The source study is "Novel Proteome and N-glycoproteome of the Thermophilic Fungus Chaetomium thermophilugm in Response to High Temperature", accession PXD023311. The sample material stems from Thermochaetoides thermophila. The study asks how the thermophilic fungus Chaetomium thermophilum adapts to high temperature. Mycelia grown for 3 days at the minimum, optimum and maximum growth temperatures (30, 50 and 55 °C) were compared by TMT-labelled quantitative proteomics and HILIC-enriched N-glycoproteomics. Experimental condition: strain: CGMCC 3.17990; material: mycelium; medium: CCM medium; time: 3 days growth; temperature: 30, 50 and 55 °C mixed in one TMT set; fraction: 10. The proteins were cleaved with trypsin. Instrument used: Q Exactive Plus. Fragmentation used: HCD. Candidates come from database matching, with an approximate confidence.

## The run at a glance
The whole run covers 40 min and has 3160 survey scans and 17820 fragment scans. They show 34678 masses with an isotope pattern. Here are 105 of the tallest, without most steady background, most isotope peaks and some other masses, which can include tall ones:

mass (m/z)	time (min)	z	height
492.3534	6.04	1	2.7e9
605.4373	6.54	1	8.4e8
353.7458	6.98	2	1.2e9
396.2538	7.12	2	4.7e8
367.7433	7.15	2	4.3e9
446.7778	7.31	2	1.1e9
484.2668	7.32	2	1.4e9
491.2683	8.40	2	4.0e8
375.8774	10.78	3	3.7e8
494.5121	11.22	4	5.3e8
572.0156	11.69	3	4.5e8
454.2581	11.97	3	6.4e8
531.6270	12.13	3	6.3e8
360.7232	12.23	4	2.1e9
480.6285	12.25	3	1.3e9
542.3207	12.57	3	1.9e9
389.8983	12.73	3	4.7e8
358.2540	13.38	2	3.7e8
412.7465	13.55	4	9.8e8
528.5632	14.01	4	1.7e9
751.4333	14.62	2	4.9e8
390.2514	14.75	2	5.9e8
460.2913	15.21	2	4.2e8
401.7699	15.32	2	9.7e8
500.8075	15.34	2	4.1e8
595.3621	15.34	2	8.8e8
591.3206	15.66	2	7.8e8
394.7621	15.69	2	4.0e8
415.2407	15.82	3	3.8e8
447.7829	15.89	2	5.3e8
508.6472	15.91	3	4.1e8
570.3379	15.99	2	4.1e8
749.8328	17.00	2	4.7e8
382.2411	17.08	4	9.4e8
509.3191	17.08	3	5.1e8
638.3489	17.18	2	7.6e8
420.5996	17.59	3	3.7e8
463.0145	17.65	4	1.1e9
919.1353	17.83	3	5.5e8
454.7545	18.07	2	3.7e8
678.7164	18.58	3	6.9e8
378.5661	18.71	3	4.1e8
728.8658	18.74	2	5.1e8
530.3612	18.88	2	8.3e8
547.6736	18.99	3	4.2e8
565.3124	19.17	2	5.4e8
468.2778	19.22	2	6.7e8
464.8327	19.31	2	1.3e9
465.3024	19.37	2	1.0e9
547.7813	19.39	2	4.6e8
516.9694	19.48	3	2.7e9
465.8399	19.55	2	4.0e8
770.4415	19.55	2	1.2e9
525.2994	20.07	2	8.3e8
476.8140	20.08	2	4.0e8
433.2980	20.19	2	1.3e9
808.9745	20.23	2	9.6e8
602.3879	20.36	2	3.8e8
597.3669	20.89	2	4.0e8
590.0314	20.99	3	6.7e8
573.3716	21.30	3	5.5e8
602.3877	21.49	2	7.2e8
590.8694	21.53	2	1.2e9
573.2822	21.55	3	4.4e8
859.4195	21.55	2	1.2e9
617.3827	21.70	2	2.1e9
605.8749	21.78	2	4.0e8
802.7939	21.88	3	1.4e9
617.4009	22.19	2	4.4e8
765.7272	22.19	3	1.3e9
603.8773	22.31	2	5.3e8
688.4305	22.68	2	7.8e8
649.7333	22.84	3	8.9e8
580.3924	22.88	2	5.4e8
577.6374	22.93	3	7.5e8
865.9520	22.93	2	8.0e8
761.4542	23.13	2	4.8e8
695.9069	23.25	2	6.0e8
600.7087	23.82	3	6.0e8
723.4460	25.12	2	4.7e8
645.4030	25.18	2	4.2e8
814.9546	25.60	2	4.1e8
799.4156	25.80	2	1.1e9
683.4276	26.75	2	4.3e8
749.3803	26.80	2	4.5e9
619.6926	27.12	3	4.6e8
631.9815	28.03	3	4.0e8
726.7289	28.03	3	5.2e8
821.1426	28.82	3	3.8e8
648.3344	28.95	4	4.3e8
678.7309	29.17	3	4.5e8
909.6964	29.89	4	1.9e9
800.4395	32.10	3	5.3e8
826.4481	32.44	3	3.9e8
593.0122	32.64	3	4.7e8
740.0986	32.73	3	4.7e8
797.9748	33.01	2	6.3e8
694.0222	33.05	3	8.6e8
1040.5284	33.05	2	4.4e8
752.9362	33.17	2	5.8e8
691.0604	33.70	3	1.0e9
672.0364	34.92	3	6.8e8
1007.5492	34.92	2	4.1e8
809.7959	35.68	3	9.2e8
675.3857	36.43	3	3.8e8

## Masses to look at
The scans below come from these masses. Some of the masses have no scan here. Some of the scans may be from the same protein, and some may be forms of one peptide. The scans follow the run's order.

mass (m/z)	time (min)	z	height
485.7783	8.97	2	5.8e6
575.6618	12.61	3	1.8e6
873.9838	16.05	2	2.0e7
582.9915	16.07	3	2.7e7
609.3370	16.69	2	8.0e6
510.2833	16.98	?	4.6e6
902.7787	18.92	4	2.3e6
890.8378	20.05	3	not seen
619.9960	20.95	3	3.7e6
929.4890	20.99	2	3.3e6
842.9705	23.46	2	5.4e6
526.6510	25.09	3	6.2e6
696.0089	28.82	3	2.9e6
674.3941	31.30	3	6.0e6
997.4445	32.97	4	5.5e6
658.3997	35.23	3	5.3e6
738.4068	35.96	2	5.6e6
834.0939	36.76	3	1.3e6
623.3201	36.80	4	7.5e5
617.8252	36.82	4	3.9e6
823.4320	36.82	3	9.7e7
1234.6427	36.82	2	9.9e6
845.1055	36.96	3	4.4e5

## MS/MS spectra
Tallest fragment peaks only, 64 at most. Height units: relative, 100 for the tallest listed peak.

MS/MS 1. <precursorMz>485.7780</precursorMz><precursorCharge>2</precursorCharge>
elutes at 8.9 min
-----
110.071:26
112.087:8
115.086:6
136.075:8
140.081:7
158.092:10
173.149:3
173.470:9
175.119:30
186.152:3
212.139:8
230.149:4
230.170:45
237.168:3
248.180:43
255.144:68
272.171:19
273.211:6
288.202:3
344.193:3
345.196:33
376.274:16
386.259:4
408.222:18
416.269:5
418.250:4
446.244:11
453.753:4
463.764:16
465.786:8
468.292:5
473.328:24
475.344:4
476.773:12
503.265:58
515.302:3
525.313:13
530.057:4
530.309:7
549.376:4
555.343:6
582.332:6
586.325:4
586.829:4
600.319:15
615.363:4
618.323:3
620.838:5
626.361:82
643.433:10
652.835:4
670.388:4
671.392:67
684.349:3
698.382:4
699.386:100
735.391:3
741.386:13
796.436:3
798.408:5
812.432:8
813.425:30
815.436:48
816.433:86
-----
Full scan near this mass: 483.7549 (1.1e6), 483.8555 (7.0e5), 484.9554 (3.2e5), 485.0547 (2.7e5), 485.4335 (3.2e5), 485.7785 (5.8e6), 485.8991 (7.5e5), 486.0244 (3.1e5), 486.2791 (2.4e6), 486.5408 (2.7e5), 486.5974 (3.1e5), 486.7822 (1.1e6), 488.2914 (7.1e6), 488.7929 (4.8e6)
Hits:
  [TMT6plex]-DTGPVPR: 0.99
Assigned peaks:
- immonium R-17, 112.087
- y1-17, 158.092
- y1, 175.119
- cleaved tag, 230.170
- y2-17, 255.144
- y2, 272.171
- b1, 345.196
- a2, 418.250
- b2, 446.244
- y4, 468.292
- parent-18^2, 476.773
- b3, 503.265
- y5, 525.313
- b4, 600.319
- y6, 626.361
- a5, 671.392
- b5, 699.386
- b6, 796.436

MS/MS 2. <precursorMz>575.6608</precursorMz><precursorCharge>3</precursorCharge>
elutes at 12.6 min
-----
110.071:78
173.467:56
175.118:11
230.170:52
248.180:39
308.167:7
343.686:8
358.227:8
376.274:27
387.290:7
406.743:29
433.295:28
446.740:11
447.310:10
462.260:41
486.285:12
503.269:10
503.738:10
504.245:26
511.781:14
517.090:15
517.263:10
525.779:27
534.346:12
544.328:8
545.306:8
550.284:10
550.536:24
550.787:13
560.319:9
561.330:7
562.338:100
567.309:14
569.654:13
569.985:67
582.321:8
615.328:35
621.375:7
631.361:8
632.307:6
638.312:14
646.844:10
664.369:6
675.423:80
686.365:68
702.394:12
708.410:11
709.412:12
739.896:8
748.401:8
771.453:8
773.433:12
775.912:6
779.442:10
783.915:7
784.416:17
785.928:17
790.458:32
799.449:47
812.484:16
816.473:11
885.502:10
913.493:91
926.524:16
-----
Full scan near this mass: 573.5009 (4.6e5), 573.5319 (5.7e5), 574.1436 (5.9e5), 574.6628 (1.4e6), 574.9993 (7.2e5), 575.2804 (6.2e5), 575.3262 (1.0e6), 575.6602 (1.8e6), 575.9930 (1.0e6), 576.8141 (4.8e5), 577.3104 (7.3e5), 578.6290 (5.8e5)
Hits:
  [TMT6plex]-QQEAINHLE[Carbamidomethyl]K[TMT6plex]: 0.90
Assigned peaks:
- immonium H, 110.071
- cleaved tag, 230.170
- b1, 358.227
- y1, 376.274
- y4^2, 406.743
- b2, 486.285
- b7-17^2, 517.263
- b7^2, 525.779
- y2-18, 544.328
- y2, 562.338
- parent-18^3, 569.654
- parent-17^3, 569.985
- b8^2, 582.321
- b3, 615.328
- y3, 675.423
- b4, 686.365
- a5, 771.453
- b5, 799.449
- y4, 812.484
- a6, 885.502
- b6, 913.493
- y5, 926.524

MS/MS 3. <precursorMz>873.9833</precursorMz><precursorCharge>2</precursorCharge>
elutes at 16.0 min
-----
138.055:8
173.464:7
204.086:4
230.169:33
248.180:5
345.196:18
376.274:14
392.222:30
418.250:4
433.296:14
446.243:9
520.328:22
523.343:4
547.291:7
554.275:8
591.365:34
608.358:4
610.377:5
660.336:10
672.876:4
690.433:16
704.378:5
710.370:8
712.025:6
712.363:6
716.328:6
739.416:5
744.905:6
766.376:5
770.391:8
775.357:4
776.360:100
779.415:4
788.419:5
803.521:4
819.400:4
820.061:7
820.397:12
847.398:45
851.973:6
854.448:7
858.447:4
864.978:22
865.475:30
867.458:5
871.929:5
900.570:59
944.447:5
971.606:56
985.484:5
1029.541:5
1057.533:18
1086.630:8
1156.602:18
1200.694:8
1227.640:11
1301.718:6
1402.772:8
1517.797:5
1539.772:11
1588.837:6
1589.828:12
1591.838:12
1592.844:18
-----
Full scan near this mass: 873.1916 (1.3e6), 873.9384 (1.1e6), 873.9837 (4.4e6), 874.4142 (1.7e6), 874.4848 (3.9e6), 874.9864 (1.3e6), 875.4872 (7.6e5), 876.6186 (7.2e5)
Hits:
  [TMT6plex]-DTTNDAPLVASGK[TMT6plex]: 0.99
Assigned peaks:
- cleaved tag, 230.169
- b1, 345.196
- y1, 376.274
- a2, 418.250
- y2, 433.296
- b2, 446.243
- y3, 520.328
- b3, 547.291
- y4, 591.365
- y5, 690.433
- b5, 776.360
- y6, 803.521
- a6, 819.400
- b6, 847.398
- parent-18^2, 864.978
- parent-17^2, 865.475
- y7, 900.570
- b7, 944.447
- y8, 971.606
- a8, 1029.541
- b8, 1057.533
- y9, 1086.630
- b9, 1156.602
- b10, 1227.640
- y11, 1301.718
- y12, 1402.772

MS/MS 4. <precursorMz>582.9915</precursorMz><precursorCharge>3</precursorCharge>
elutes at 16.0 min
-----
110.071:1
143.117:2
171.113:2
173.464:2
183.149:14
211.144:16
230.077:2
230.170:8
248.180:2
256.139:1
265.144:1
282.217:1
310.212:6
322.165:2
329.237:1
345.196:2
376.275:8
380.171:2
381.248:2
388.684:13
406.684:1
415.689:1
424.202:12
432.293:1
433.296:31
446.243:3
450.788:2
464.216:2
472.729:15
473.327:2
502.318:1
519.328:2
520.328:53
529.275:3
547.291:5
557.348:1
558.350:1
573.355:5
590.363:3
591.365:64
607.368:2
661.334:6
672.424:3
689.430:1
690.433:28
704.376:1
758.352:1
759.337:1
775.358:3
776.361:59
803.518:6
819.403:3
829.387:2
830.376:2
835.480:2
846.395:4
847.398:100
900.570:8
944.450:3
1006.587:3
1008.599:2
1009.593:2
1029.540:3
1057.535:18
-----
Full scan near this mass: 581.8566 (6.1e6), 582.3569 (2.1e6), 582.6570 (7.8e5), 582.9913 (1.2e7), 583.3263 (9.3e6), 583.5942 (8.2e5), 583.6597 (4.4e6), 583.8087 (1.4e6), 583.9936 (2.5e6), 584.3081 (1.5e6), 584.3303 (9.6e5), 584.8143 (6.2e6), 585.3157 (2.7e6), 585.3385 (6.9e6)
Same neutral mass as scan 3, at another charge and at about the same time. Shared peaks include scan 3's b8, y1, y2, y3, y4, y5, y6 and y7.
Hits:
  [TMT6plex]-DTTNDAPLVASGK[TMT6plex]: 0.99
Assigned peaks:
- internal VA-28, 143.117
- internal VA, 171.113
- internal PL-28, 183.149
- internal PL, 211.144
- internal ND, 230.077
- cleaved tag, 230.170
- internal PLV, 310.212
- b1, 345.196
- y1, 376.275
- internal APLV, 381.248
- y2, 433.296
- b2, 446.243
- y7^2, 450.788
- y3-18, 502.318
- y3, 520.328
- b3, 547.291
- y4-18, 573.355
- y4, 591.365
- b4, 661.334
- y5-18, 672.424
- y5, 690.433
- b5-18, 758.352
- b5-17, 759.337
- b5, 776.361
- y6, 803.518
- a6, 819.403
- b6-18, 829.387
- b6-17, 830.376
- b6, 847.398
- y7, 900.570
- b7, 944.450
- a8, 1029.540
- b8, 1057.535

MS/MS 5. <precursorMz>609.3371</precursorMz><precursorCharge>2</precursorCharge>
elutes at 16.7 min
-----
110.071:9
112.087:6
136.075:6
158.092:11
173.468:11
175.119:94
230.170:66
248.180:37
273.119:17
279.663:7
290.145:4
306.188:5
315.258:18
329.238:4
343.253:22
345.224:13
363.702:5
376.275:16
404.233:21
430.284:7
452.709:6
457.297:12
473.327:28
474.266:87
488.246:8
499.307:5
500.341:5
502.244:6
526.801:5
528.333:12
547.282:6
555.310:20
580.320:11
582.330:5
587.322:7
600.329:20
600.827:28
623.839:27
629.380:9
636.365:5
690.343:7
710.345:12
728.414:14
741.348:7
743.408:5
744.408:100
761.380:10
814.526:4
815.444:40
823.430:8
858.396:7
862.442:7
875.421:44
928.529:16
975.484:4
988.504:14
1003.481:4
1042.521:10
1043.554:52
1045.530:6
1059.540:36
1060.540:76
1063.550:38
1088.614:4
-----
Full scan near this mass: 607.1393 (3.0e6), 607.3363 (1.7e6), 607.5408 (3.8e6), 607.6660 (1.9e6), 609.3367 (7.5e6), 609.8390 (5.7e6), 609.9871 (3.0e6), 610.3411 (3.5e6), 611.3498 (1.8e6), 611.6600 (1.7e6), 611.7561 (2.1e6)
Hits:
  [TMT6plex]-INATDALDR: 0.99
Assigned peaks:
- immonium R-17, 112.087
- y1-17, 158.092
- y1, 175.119
- cleaved tag, 230.170
- y2-17, 273.119
- y2, 290.145
- a1, 315.258
- b1, 343.253
- b2, 457.297
- y4, 474.266
- a3, 500.341
- b3, 528.333
- parent-18^2, 600.329
- parent-17^2, 600.827
- b4, 629.380
- y6, 690.343
- b5, 744.408
- y7, 761.380
- b6, 815.444
- y8-17, 858.396
- y8, 875.421
- b7, 928.529
- b8, 1043.554

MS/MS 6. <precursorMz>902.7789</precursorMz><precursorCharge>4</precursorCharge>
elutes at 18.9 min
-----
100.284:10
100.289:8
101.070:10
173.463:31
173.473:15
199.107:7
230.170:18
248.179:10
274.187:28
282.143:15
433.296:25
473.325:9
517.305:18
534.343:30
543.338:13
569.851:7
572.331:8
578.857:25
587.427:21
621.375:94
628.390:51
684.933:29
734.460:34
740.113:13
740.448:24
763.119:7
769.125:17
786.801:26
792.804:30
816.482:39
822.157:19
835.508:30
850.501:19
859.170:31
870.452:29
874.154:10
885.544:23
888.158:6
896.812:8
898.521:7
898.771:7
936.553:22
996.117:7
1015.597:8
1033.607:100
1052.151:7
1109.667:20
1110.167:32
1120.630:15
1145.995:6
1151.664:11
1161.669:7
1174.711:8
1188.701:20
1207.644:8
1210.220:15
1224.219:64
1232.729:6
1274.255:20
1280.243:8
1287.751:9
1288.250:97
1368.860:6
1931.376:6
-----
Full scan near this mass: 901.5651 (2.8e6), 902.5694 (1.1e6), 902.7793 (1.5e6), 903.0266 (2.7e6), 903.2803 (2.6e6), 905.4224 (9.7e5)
Hits:
  [TMT6plex]-K[TMT6plex]PAAGTTAVLPTRPAVIDSAAQPTTISTGK[TMT6plex]: 0.99
Assigned peaks:
- immonium Q, 101.070
- internal PT, 199.107
- cleaved tag, 230.170
- y2, 433.296
- y8^2, 517.305
- y3, 534.343
- b7^2, 543.338
- b8-18^2, 569.851
- y9-18^2, 572.331
- b8^2, 578.857
- b1, 587.427
- y4, 621.375
- b9^2, 628.390
- b10^2, 684.933
- y5, 734.460
- b18^3, 740.113
- b18^3 isotope, 740.448
- b19^3, 769.125
- b20^3, 792.804
- b21^3, 816.482
- y6, 835.508
- b22^3, 859.170
- parent-17^4, 898.521
- parent-17^4 isotope, 898.771
- y7, 936.553
- y8-18, 1015.597
- y8, 1033.607
- b17^2, 1052.151
- b18^2, 1109.667
- b18^2 isotope, 1110.167
- y20^2, 1120.630
- y9, 1161.669
- b20^2, 1188.701
- b21^2, 1224.219
- b22^2, 1288.250
- b10, 1368.860

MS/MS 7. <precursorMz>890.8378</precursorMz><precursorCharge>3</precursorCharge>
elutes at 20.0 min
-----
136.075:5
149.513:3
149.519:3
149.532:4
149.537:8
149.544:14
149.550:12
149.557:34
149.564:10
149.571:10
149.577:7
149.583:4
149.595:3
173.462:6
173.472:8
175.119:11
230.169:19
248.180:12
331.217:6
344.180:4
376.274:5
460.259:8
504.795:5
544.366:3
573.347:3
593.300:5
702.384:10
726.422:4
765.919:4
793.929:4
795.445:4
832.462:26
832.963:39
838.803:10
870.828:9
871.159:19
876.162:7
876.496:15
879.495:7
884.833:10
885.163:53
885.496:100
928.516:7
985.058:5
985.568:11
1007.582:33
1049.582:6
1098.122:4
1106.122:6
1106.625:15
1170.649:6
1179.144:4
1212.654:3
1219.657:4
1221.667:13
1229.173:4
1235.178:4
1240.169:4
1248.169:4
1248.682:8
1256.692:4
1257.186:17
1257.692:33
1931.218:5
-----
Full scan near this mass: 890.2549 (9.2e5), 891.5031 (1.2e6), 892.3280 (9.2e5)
Hits:
  [TMT6plex]-TEIEIGIVGGPRPDGK[TMT6plex]PGTYR: 0.99
Assigned peaks:
- immonium Y, 136.075
- y1, 175.119
- cleaved tag, 230.169
- b1, 331.217
- b2, 460.259
- b3, 573.347
- y5, 593.300
- b4, 702.384
- b12^2, 726.422
- y13^2, 793.929
- b14^2, 832.462
- b14^2 isotope, 832.963
- parent-18^3, 884.833
- parent-17^3, 885.163
- parent-17^3 isotope, 885.496
- y16^2, 928.516
- y17^2, 985.058
- b7, 985.568
- y7, 1007.582
- y18^2, 1049.582
- y19^2, 1106.122
- y20^2, 1170.649
- y9, 1219.657
- b20-17^2, 1240.169
- b20^2, 1248.682

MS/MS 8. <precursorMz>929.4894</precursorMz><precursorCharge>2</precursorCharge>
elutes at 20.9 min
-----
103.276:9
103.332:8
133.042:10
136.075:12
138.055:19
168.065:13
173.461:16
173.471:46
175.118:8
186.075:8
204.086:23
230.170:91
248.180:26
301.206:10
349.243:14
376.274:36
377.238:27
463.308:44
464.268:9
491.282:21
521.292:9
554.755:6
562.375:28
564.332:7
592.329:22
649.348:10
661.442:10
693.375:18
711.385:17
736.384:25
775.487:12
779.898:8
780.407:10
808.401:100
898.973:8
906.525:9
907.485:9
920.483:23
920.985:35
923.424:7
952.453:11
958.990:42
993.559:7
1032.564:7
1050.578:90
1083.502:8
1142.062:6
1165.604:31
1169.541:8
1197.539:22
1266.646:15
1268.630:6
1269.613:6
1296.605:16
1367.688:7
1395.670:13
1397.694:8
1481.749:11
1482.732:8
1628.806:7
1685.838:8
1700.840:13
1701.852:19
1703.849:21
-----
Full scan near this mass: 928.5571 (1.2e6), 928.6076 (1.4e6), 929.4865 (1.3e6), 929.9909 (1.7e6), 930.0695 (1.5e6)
Hits:
  [TMT6plex]-FNTTN[Deamidated]GSMNVVSK[TMT6plex]: 0.99
Assigned peaks:
- cleaved tag, 230.170
- a1, 349.243
- y1, 376.274
- b1, 377.238
- y2, 463.308
- b2, 491.282
- y3, 562.375
- a3, 564.332
- b3, 592.329
- y4, 661.442
- b4, 693.375
- y5, 775.487
- a5, 780.407
- b5, 808.401
- y6, 906.525
- parent-18^2, 920.483
- parent-17^2, 920.985
- b7, 952.453
- y7, 993.559
- y8-18, 1032.564
- y8, 1050.578
- b8, 1083.502
- y9, 1165.604
- a9, 1169.541
- b9, 1197.539
- y10, 1266.646
- b10, 1296.605
- y11, 1367.688
- b11, 1395.670
- y12, 1481.749

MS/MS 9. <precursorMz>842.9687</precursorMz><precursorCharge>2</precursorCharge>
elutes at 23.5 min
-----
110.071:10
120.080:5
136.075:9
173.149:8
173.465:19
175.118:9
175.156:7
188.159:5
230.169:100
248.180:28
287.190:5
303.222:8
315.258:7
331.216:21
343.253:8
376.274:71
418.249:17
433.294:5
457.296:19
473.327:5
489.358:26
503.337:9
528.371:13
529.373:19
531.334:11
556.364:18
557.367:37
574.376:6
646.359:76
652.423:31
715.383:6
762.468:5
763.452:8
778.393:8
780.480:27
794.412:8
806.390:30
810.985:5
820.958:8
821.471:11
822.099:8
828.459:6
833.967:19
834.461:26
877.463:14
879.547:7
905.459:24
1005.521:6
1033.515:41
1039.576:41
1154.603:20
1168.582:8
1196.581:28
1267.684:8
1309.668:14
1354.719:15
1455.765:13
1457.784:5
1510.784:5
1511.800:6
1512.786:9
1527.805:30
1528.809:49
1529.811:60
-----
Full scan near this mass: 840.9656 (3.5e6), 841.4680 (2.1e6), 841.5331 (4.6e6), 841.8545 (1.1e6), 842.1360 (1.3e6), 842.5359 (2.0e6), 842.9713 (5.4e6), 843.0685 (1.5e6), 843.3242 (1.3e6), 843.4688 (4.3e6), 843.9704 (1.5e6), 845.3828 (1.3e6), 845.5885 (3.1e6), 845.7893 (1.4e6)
Hits:
  [TMT6plex]-TSLDC[Carbamidomethyl]VQYLK[TMT6plex]: 0.99
Assigned peaks:
- immonium Y, 136.075
- cleaved tag, 230.169
- a1, 303.222
- b1, 331.216
- y1, 376.274
- b2, 418.249
- y2, 489.358
- a3, 503.337
- b3, 531.334
- b4, 646.359
- y3, 652.423
- y4-18, 762.468
- y4-17, 763.452
- a5, 778.393
- y4, 780.480
- b5, 806.390
- parent-18^2, 833.967
- parent-17^2, 834.461
- a6, 877.463
- y5, 879.547
- b6, 905.459
- a7, 1005.521
- b7, 1033.515
- y6, 1039.576
- y7, 1154.603
- a8, 1168.582
- b8, 1196.581
- y8, 1267.684
- b9, 1309.668
- y9, 1354.719

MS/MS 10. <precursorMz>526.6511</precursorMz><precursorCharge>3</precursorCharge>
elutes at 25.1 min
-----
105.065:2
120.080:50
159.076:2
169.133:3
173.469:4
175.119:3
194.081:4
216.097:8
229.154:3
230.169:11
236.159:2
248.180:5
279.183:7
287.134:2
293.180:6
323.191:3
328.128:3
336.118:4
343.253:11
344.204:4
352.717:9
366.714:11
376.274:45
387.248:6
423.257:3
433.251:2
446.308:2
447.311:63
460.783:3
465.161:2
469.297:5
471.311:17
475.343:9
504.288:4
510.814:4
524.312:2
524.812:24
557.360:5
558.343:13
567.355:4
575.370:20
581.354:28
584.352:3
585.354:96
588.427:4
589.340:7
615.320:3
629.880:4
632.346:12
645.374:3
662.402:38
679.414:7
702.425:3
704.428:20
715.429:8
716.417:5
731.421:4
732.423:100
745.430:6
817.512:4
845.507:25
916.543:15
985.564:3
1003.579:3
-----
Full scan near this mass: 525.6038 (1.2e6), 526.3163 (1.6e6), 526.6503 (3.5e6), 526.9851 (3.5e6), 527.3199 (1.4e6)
Hits:
  [TMT6plex]-TNLSSK[TMT6plex]SRAR: 0.25
Assigned peaks:
- y1, 175.119
- cleaved tag, 230.169
- y7^2, 510.814
- b3, 558.343
- y8^2, 567.355
- b4, 645.374
- b9^2, 702.425
- b5, 732.423
- y6-17, 916.543
- y7-17, 1003.579

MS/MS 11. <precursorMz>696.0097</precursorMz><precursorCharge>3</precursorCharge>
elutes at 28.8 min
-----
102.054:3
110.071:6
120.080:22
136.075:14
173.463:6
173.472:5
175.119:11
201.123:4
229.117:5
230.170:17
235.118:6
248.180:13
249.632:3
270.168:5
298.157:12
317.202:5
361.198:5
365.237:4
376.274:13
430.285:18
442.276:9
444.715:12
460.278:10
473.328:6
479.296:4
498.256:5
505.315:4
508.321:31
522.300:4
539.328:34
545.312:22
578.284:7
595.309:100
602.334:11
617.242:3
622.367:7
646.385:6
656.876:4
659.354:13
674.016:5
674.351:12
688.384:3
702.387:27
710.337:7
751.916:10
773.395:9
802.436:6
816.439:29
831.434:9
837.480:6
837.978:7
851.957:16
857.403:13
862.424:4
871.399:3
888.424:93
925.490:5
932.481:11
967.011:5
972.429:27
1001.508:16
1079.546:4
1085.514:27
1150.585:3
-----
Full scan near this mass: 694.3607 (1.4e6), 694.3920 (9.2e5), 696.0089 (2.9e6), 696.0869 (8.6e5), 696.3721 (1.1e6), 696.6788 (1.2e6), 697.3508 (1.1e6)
Hits:
  [TMT6plex]-SIN[Deamidated]GGNDILDFDPHWR: 0.99
Assigned peaks:
- immonium H, 110.071
- immonium F, 120.080
- y1, 175.119
- internal IN[Deamidated]-28, 201.123
- internal IN[Deamidated], 229.117
- cleaved tag, 230.170
- internal PH, 235.118
- y3^2, 249.632
- y4^2, 298.157
- b1, 317.202
- y2, 361.198
- b2, 430.285
- y3, 498.256
- b3, 545.312
- y4-17, 578.284
- y4, 595.309
- b4, 602.334
- b5, 659.354
- y5, 710.337
- b6, 773.395
- y6, 857.403
- b7-17, 871.399
- b7, 888.424
- y7, 972.429
- b8, 1001.508
- y8, 1085.514

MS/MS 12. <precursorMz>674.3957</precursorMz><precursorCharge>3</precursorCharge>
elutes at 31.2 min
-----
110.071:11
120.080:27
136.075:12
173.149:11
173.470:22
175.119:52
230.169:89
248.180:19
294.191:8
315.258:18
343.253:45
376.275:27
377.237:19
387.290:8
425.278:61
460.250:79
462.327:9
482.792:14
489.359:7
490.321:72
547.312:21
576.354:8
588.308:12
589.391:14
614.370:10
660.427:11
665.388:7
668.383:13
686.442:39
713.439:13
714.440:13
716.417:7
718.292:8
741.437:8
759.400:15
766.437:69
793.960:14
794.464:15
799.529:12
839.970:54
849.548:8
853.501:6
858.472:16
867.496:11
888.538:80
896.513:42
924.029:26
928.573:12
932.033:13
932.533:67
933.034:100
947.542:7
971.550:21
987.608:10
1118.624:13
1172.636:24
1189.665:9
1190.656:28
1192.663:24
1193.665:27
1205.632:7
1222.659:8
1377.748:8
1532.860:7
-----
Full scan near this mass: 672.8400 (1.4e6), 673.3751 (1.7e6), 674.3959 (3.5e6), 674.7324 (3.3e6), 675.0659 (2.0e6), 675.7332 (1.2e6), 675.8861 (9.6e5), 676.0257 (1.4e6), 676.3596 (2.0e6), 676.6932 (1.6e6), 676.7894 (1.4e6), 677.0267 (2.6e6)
Hits: none found

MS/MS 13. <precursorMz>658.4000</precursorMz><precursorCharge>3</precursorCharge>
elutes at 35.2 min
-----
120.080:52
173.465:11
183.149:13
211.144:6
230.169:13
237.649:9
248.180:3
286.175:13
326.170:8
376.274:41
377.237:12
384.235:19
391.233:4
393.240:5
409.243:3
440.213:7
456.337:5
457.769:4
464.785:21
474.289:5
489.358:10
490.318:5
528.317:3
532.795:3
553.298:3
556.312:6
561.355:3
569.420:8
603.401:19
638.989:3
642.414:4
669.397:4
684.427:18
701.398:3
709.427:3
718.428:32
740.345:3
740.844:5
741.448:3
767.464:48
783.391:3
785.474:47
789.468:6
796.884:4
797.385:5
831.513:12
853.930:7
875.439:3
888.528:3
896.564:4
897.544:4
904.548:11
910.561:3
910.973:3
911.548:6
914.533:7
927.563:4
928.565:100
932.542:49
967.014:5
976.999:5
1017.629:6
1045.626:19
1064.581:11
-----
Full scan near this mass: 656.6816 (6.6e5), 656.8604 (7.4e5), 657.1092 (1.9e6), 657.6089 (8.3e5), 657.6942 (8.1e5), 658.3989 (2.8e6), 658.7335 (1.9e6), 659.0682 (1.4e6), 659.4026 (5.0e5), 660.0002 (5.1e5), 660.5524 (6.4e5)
Hits:
  [TMT6plex]-FPPITFIPLDNIK[TMT6plex]: 0.99
Assigned peaks:
- immonium F, 120.080
- internal PI-28, 183.149
- internal PI, 211.144
- cleaved tag, 230.169
- internal PLD, 326.170
- y1, 376.274
- b1, 377.237
- internal PPIT, 409.243
- internal PLDN, 440.213
- y6^2, 464.785
- b2, 474.289
- y2, 489.358
- internal PLDNI, 553.298
- internal PPITF, 556.312
- y3, 603.401
- internal PPITFI, 669.397
- b4, 684.427
- y4-17, 701.398
- y4, 718.428
- y11-18^2, 741.448
- b5-18, 767.464
- b5, 785.474
- y5, 831.513
- a6, 904.548
- y6-18, 910.561
- b6-18, 914.533
- y6, 928.565
- b6, 932.542
- a7, 1017.629
- b7, 1045.626

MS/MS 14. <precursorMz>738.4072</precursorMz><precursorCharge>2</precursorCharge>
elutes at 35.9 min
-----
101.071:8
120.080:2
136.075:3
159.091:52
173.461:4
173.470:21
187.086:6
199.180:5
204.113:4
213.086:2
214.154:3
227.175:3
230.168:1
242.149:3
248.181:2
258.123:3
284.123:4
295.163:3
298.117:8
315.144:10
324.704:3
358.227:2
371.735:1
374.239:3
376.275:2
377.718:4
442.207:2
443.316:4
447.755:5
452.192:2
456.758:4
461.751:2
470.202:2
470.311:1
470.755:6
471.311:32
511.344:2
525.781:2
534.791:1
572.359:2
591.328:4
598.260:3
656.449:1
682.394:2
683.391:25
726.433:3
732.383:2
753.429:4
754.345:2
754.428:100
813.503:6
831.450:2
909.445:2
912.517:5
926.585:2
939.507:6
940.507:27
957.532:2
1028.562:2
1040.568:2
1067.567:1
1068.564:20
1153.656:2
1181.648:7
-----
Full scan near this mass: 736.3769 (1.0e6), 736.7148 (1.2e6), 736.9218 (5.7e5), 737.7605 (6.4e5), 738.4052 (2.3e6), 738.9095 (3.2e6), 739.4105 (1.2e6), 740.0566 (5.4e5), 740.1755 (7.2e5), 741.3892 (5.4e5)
Hits:
  [TMT6plex]-AGIPDAWQLIY: 0.99
Assigned peaks:
- immonium Q, 101.071
- immonium Y, 136.075
- immonium W, 159.091
- internal LI-28, 199.180
- internal PD, 213.086
- internal QL-28, 214.154
- internal LI, 227.175
- cleaved tag, 230.168
- internal QL, 242.149
- internal AW, 258.123
- internal PDA, 284.123
- y2, 295.163
- internal WQ, 315.144
- b2, 358.227
- a3, 443.316
- internal PDAW, 470.202
- b3, 471.311
- internal PDAWQ, 598.260
- b5, 683.391
- a6, 726.433
- b6, 754.428
- a7, 912.517
- b7, 940.507
- a8, 1040.568
- b8, 1068.564
- a9, 1153.656
- b9, 1181.648

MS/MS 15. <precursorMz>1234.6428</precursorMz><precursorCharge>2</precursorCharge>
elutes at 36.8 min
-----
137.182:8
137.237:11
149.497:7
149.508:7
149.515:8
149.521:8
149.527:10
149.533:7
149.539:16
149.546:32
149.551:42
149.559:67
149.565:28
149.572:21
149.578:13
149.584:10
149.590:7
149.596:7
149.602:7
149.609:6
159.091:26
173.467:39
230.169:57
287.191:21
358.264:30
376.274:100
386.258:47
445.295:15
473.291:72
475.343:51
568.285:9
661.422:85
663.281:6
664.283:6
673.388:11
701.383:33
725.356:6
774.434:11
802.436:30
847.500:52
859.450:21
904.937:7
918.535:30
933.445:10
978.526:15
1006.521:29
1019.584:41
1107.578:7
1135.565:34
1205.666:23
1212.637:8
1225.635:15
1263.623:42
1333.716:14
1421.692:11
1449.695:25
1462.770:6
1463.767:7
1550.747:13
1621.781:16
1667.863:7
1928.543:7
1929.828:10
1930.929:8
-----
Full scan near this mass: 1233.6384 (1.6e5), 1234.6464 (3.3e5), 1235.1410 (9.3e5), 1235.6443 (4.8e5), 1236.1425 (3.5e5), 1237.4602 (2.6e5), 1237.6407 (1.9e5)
Hits:
  [TMT6plex]-GVSPMTGFEQWTAWWVK[TMT6plex]: 0.99
Assigned peaks:
- immonium W, 159.091
- cleaved tag, 230.169
- b1, 287.191
- a2, 358.264
- y1, 376.274
- b2, 386.258
- a3, 445.295
- b3, 473.291
- y2, 475.343
- y3, 661.422
- internal PMTGFE, 663.281
- a5, 673.388
- b5, 701.383
- a6, 774.434
- b6, 802.436
- y4, 847.500
- b7, 859.450
- y5, 918.535
- a8, 978.526
- b8, 1006.521
- y6, 1019.584
- b9, 1135.565
- y7, 1205.666
- parent-18^2, 1225.635
- b10, 1263.623
- y8, 1333.716
- b11, 1449.695
- y9, 1462.770
- y9 isotope, 1463.767
- b12, 1550.747
- b13, 1621.781

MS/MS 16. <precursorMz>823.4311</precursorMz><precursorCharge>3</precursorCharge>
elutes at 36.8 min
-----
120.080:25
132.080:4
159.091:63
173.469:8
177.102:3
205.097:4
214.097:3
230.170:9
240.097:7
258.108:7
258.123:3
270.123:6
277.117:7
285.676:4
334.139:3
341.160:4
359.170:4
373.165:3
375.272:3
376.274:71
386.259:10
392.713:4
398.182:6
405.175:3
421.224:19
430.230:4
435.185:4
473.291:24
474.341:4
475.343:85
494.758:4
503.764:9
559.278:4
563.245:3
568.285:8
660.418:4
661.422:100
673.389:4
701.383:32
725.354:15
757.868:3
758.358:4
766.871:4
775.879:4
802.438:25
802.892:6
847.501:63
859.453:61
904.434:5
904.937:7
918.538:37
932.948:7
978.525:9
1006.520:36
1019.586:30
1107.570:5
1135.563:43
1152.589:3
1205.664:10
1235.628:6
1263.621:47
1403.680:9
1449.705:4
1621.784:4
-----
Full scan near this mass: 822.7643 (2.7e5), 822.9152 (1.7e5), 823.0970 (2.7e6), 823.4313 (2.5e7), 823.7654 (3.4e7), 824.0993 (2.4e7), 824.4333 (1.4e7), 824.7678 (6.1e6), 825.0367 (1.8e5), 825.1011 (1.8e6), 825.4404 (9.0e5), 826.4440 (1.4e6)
The same neutral mass as scan 15, at another charge and at about the same time. Recurring here: scan 15's b13, y1, y2, y3, y4, y5, y6 and y7.
Hits:
  [TMT6plex]-GVSPMTGFEQWTAWWVK[TMT6plex]: 0.99
Assigned peaks:
- immonium F, 120.080
- immonium W, 159.091
- internal GF-28, 177.102
- internal GF, 205.097
- cleaved tag, 230.170
- internal EQ-18, 240.097
- internal EQ, 258.108
- internal AW, 258.123
- internal FE, 277.117
- internal GFE, 334.139
- internal WTA-18, 341.160
- internal WTA, 359.170
- internal WW, 373.165
- y1, 376.274
- b2, 386.259
- internal FEQ, 405.175
- internal TGFE, 435.185
- b3, 473.291
- y2, 475.343
- y3, 661.422
- a5, 673.389
- b5, 701.383
- b6, 802.438
- y4, 847.501
- b7, 859.453
- y5, 918.538
- a8, 978.525
- b8, 1006.520
- y6, 1019.586
- a9, 1107.570
- b9, 1135.563
- y7, 1205.664
- a10, 1235.628
- b10, 1263.621
- b11, 1449.705
- b13, 1621.784

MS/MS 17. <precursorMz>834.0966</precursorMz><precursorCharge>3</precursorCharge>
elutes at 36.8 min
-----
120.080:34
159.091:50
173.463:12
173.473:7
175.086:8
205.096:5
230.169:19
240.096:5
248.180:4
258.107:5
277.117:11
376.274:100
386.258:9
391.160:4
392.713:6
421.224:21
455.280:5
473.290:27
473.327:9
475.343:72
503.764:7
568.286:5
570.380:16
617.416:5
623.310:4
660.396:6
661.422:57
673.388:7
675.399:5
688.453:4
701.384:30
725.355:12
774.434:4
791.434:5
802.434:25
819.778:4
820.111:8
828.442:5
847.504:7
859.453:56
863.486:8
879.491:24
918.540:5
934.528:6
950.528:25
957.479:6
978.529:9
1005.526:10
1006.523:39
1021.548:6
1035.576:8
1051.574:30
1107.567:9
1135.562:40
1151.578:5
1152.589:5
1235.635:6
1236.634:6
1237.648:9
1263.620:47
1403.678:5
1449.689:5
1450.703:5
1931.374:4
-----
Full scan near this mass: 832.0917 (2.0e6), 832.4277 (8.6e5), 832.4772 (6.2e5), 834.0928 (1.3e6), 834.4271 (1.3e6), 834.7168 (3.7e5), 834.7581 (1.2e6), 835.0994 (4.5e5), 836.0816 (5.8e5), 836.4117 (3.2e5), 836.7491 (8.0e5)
Relative to scan 16, the neutral mass is about 32.00 Da heavier. The peaks in common include scan 16's b7, b8, b9, b10, b11, y1, y2 and y3. Shifted by that mass: that scan's y4 to 879.491, y5 to 950.528, y6 to 1051.574, y7 to 1237.648.
Hits:
  [TMT6plex]-GVSPMTGFEQWTAW[Dioxidation]WVK[TMT6plex]: 0.90
Assigned peaks:
- immonium F, 120.080
- immonium W, 159.091
- internal GF, 205.096
- cleaved tag, 230.169
- internal EQ-18, 240.096
- internal EQ, 258.107
- internal FE, 277.117
- y1, 376.274
- b2, 386.258
- internal TAW[Dioxidation], 391.160
- b3-18, 455.280
- b3, 473.290
- y2, 475.343
- y3, 661.422
- a5, 673.388
- b5, 701.384
- a6, 774.434
- b6, 802.434
- b7, 859.453
- y4, 879.491
- y5, 950.528
- a8, 978.529
- b8, 1006.523
- y6, 1051.574
- a9, 1107.567
- b9, 1135.562
- y7, 1237.648
- b10, 1263.620
- b11, 1449.689
- b11 isotope, 1450.703

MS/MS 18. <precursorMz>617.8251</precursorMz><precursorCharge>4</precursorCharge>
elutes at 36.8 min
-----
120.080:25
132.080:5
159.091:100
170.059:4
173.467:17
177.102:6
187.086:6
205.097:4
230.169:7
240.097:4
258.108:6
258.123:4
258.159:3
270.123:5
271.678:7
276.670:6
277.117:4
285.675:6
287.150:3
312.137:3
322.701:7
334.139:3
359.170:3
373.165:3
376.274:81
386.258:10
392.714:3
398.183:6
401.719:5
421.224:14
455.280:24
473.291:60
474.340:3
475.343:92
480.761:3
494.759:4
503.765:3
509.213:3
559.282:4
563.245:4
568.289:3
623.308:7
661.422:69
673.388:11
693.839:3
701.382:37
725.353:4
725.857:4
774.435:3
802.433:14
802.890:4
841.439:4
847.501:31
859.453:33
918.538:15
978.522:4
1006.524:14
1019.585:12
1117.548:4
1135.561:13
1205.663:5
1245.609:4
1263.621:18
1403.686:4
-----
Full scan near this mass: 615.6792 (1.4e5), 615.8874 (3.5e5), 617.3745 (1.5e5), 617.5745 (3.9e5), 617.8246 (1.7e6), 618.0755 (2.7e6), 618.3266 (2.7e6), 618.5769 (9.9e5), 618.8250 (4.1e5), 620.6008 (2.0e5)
The same neutral mass as scan 16, in a different charge state and at about the same time. Recurring here: scan 16's b10, y1, y2, y3, y4, y5, y6 and y7.
Hits:
  [TMT6plex]-GVSPMTGFEQWTAWWVK[TMT6plex]: 0.99
Assigned peaks:
- immonium F, 120.080
- immonium W, 159.091
- internal GF-28, 177.102
- internal GF, 205.097
- cleaved tag, 230.169
- internal EQ-18, 240.097
- internal EQ, 258.108
- internal AW, 258.123
- internal FE, 277.117
- y3-17^2, 322.701
- internal GFE, 334.139
- internal WTA, 359.170
- internal WW, 373.165
- y1, 376.274
- b2, 386.258
- b3-18, 455.280
- b3, 473.291
- y2, 475.343
- y3, 661.422
- a5, 673.388
- b5, 701.382
- a6, 774.435
- b6, 802.433
- b7-18, 841.439
- y4, 847.501
- b7, 859.453
- y5, 918.538
- a8, 978.522
- b8, 1006.524
- y6, 1019.585
- b9-18, 1117.548
- b9, 1135.561
- y7, 1205.663
- b10-18, 1245.609
- b10, 1263.621

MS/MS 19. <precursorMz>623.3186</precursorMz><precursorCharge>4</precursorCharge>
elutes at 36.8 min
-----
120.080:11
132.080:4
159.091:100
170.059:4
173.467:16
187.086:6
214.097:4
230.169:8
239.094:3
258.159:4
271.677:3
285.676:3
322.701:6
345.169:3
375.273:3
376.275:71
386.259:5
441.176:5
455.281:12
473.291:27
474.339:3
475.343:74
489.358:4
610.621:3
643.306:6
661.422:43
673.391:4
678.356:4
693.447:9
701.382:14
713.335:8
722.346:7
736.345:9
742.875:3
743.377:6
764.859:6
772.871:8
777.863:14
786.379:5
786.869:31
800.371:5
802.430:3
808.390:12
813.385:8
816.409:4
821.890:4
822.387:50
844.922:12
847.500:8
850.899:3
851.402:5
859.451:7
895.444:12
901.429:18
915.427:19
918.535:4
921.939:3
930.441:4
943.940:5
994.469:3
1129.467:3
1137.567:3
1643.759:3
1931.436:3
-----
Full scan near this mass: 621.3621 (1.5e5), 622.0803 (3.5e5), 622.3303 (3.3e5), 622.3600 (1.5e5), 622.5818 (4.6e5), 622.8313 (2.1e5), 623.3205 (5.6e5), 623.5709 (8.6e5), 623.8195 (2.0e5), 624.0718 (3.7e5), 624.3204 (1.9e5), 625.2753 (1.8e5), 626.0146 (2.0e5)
Compared with scan 16, this peptide measures about 21.97 Da heavier. Shared peaks include that scan's b5, b6, b7, y1, y2, y3, y4 and y5. Moved by the same mass: scan 16's b13 to 1643.759.
Hits:
  [TMT6plex]-GVSPMTGFEQWTAWWVK[TMT6plex] + a sodium ion in place of a proton (+21.982 Da) (site open): 0.90
Assigned peaks:
- immonium F, 120.080
- immonium W, 159.091
- cleaved tag, 230.169
- y3-17^2, 322.701
- y1, 376.275
- b2, 386.259
- b3-18, 455.281
- b3, 473.291
- y2, 475.343
- y3, 661.422
- a5, 673.391
- b5, 701.382
- y9^2, 742.875
- y9^2 isotope, 743.377
- b6, 802.430
- y10^2, 816.409
- y11^2, 844.922
- y4, 847.500
- b7, 859.451
- y12^2, 895.444
- y5, 918.535
- b13, 1643.759

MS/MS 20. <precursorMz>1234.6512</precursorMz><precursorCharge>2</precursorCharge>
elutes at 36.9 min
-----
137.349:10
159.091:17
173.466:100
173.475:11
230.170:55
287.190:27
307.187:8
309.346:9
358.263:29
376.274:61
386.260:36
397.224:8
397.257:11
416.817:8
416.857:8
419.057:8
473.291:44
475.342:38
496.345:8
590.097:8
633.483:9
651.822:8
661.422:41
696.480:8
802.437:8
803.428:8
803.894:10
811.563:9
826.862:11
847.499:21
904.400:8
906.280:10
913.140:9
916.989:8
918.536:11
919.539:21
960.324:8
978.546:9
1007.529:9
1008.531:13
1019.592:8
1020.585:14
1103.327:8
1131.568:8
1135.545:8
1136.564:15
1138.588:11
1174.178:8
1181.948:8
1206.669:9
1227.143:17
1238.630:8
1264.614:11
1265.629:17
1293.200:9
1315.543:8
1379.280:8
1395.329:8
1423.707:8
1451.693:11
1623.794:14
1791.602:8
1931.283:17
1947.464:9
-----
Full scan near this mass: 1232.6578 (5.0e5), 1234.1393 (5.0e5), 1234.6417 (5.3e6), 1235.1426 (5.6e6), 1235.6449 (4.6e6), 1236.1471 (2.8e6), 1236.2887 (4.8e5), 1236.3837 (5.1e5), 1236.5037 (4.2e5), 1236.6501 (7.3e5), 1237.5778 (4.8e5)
The same neutral mass as scan 16, in a different charge state and at about the same time. Shared peaks include scan 16's b3, b6, y1, y2, y3, y4, y5 and y6.
Hits:
  [TMT6plex]-GVSPMTGFEQWTAWWVK[TMT6plex]: 0.90
Assigned peaks:
- immonium W, 159.091
- cleaved tag, 230.170
- b1, 287.190
- a2, 358.263
- y1, 376.274
- b2, 386.260
- b3, 473.291
- y2, 475.342
- y3, 661.422
- b6, 802.437
- y4, 847.499
- y5, 918.536
- y6, 1019.592

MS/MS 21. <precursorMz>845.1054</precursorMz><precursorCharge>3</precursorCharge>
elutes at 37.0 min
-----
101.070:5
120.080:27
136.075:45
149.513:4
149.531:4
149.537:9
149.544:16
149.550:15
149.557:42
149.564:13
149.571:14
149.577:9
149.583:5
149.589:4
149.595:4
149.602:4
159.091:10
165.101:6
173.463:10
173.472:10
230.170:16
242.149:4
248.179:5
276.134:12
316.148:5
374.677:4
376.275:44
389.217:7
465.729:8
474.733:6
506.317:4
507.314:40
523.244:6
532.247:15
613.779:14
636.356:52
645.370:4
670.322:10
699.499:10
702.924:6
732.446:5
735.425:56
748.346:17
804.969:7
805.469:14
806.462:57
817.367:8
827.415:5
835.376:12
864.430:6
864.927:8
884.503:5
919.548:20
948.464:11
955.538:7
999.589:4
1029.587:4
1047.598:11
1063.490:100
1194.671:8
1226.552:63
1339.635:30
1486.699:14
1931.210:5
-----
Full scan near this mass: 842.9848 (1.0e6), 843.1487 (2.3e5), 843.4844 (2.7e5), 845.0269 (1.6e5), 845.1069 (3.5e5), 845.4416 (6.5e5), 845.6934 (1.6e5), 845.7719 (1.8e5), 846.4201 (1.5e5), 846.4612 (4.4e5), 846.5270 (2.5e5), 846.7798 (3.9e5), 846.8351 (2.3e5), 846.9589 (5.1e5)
Hits:
  [TMT6plex]-TQC[Carbamidomethyl]ESLDYLFQLAVEMK[TMT6plex]: 0.99
Assigned peaks:
- immonium Q, 101.070
- immonium F, 120.080
- immonium Y, 136.075
- cleaved tag, 230.170
- internal QL, 242.149
- internal FQ, 276.134
- internal SLD, 316.148
- y1, 376.275
- internal LFQ, 389.217
- y2, 507.314
- y3, 636.356
- y9-18^2, 645.370
- y4, 735.425
- b4, 748.346
- y5, 806.462
- b5-18, 817.367
- b5, 835.376
- y6, 919.548
- b6, 948.464
- y7-18, 1029.587
- y7, 1047.598
- b7, 1063.490
- y8, 1194.671
- b8, 1226.552
- b9, 1339.635
- b10, 1486.699

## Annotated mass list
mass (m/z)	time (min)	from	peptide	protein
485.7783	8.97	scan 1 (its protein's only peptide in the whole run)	[TMT6plex]-DTGPVPR	Nodulin-like domain-containing protein (G0S657) (rests on one peptide)
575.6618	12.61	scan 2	[TMT6plex]-QQEAINHLE[Carbamidomethyl]K[TMT6plex]	Proteasome alpha-type subunits domain-containing protein (G0SEJ0)
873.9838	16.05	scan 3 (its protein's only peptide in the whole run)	[TMT6plex]-DTTNDAPLVASGK[TMT6plex]	Cytochrome c oxidase assembly-like protein (G0S9E1) (rests on one peptide)
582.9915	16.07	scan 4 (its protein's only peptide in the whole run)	[TMT6plex]-DTTNDAPLVASGK[TMT6plex]	Cytochrome c oxidase assembly-like protein (G0S9E1) (rests on one peptide)
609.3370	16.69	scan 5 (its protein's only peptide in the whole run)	[TMT6plex]-INATDALDR	ribose-phosphate diphosphokinase (G0SGH0) (rests on one peptide)
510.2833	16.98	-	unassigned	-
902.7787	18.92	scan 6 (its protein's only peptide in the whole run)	[TMT6plex]-K[TMT6plex]PAAGTTAVLPTRPAVIDSAAQPTTISTGK[TMT6plex]	Uncharacterized protein (G0S2D1) (rests on one peptide)
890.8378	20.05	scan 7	[TMT6plex]-TEIEIGIVGGPRPDGK[TMT6plex]PGTYR	Proteasome alpha-type subunits domain-containing protein (G0SEJ0)
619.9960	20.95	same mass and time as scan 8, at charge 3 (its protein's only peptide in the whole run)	[TMT6plex]-FNTTN[Deamidated]GSMNVVSK[TMT6plex]	Tr-type G domain-containing protein (G0S877) (rests on one peptide)
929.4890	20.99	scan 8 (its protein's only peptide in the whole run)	[TMT6plex]-FNTTN[Deamidated]GSMNVVSK[TMT6plex]	Tr-type G domain-containing protein (G0S877) (rests on one peptide)
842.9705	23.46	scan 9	[TMT6plex]-TSLDC[Carbamidomethyl]VQYLK[TMT6plex]	Structural maintenance of chromosomes protein (G0SGH3)
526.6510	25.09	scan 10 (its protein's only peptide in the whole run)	[TMT6plex]-TNLSSK[TMT6plex]SRAR (only a guess)	Ino eighty subunit 1 (G0SG46), if the peptide is right (rests on one peptide)
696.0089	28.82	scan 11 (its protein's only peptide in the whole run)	[TMT6plex]-SIN[Deamidated]GGNDILDFDPHWR	Mannosyl-oligosaccharide glucosidase (G0RY98) (rests on one peptide)
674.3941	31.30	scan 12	unassigned	-
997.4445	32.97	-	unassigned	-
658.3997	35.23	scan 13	[TMT6plex]-FPPITFIPLDNIK[TMT6plex]	Structural maintenance of chromosomes protein (G0SGH3)
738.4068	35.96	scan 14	[TMT6plex]-AGIPDAWQLIY	Uncharacterized protein (G0SEK2)
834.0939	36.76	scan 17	[TMT6plex]-GVSPMTGFEQWTAW[Dioxidation]WVK[TMT6plex]	Uncharacterized protein (G0SEK2)
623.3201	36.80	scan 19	[TMT6plex]-GVSPMTGFEQWTAWWVK[TMT6plex] plus a sodium ion in place of a proton (+21.982 Da), site not determined	Uncharacterized protein (G0SEK2)
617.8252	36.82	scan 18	[TMT6plex]-GVSPMTGFEQWTAWWVK[TMT6plex]	Uncharacterized protein (G0SEK2)
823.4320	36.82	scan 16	[TMT6plex]-GVSPMTGFEQWTAWWVK[TMT6plex]	Uncharacterized protein (G0SEK2)
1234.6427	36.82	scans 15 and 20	[TMT6plex]-GVSPMTGFEQWTAWWVK[TMT6plex]	Uncharacterized protein (G0SEK2)
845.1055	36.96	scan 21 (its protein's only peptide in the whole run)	[TMT6plex]-TQC[Carbamidomethyl]ESLDYLFQLAVEMK[TMT6plex]	MDE1 (rests on one peptide)

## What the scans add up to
- Scans 2 and 7: 2 peptides of Proteasome alpha-type subunits domain-containing protein (CTHT_0063920, G0SEJ0, Chaetomium thermophilum). These scans cover residues 170-179 and 213-233 of its 254 residues.
- Scans 9 and 13: 2 peptides of Structural maintenance of chromosomes protein (CTHT_0066330, G0SGH3, Chaetomium thermophilum). These scans cover residues 589-598 and 602-614 of its 1264 residues.
- Scans 14, 15, 16, 17, 18, 19 and 20: 2 peptides of Uncharacterized protein (CTHT_0064040, G0SEK2, Chaetomium thermophilum). These scans cover residues 111-121 and 170-186 of its 223 residues.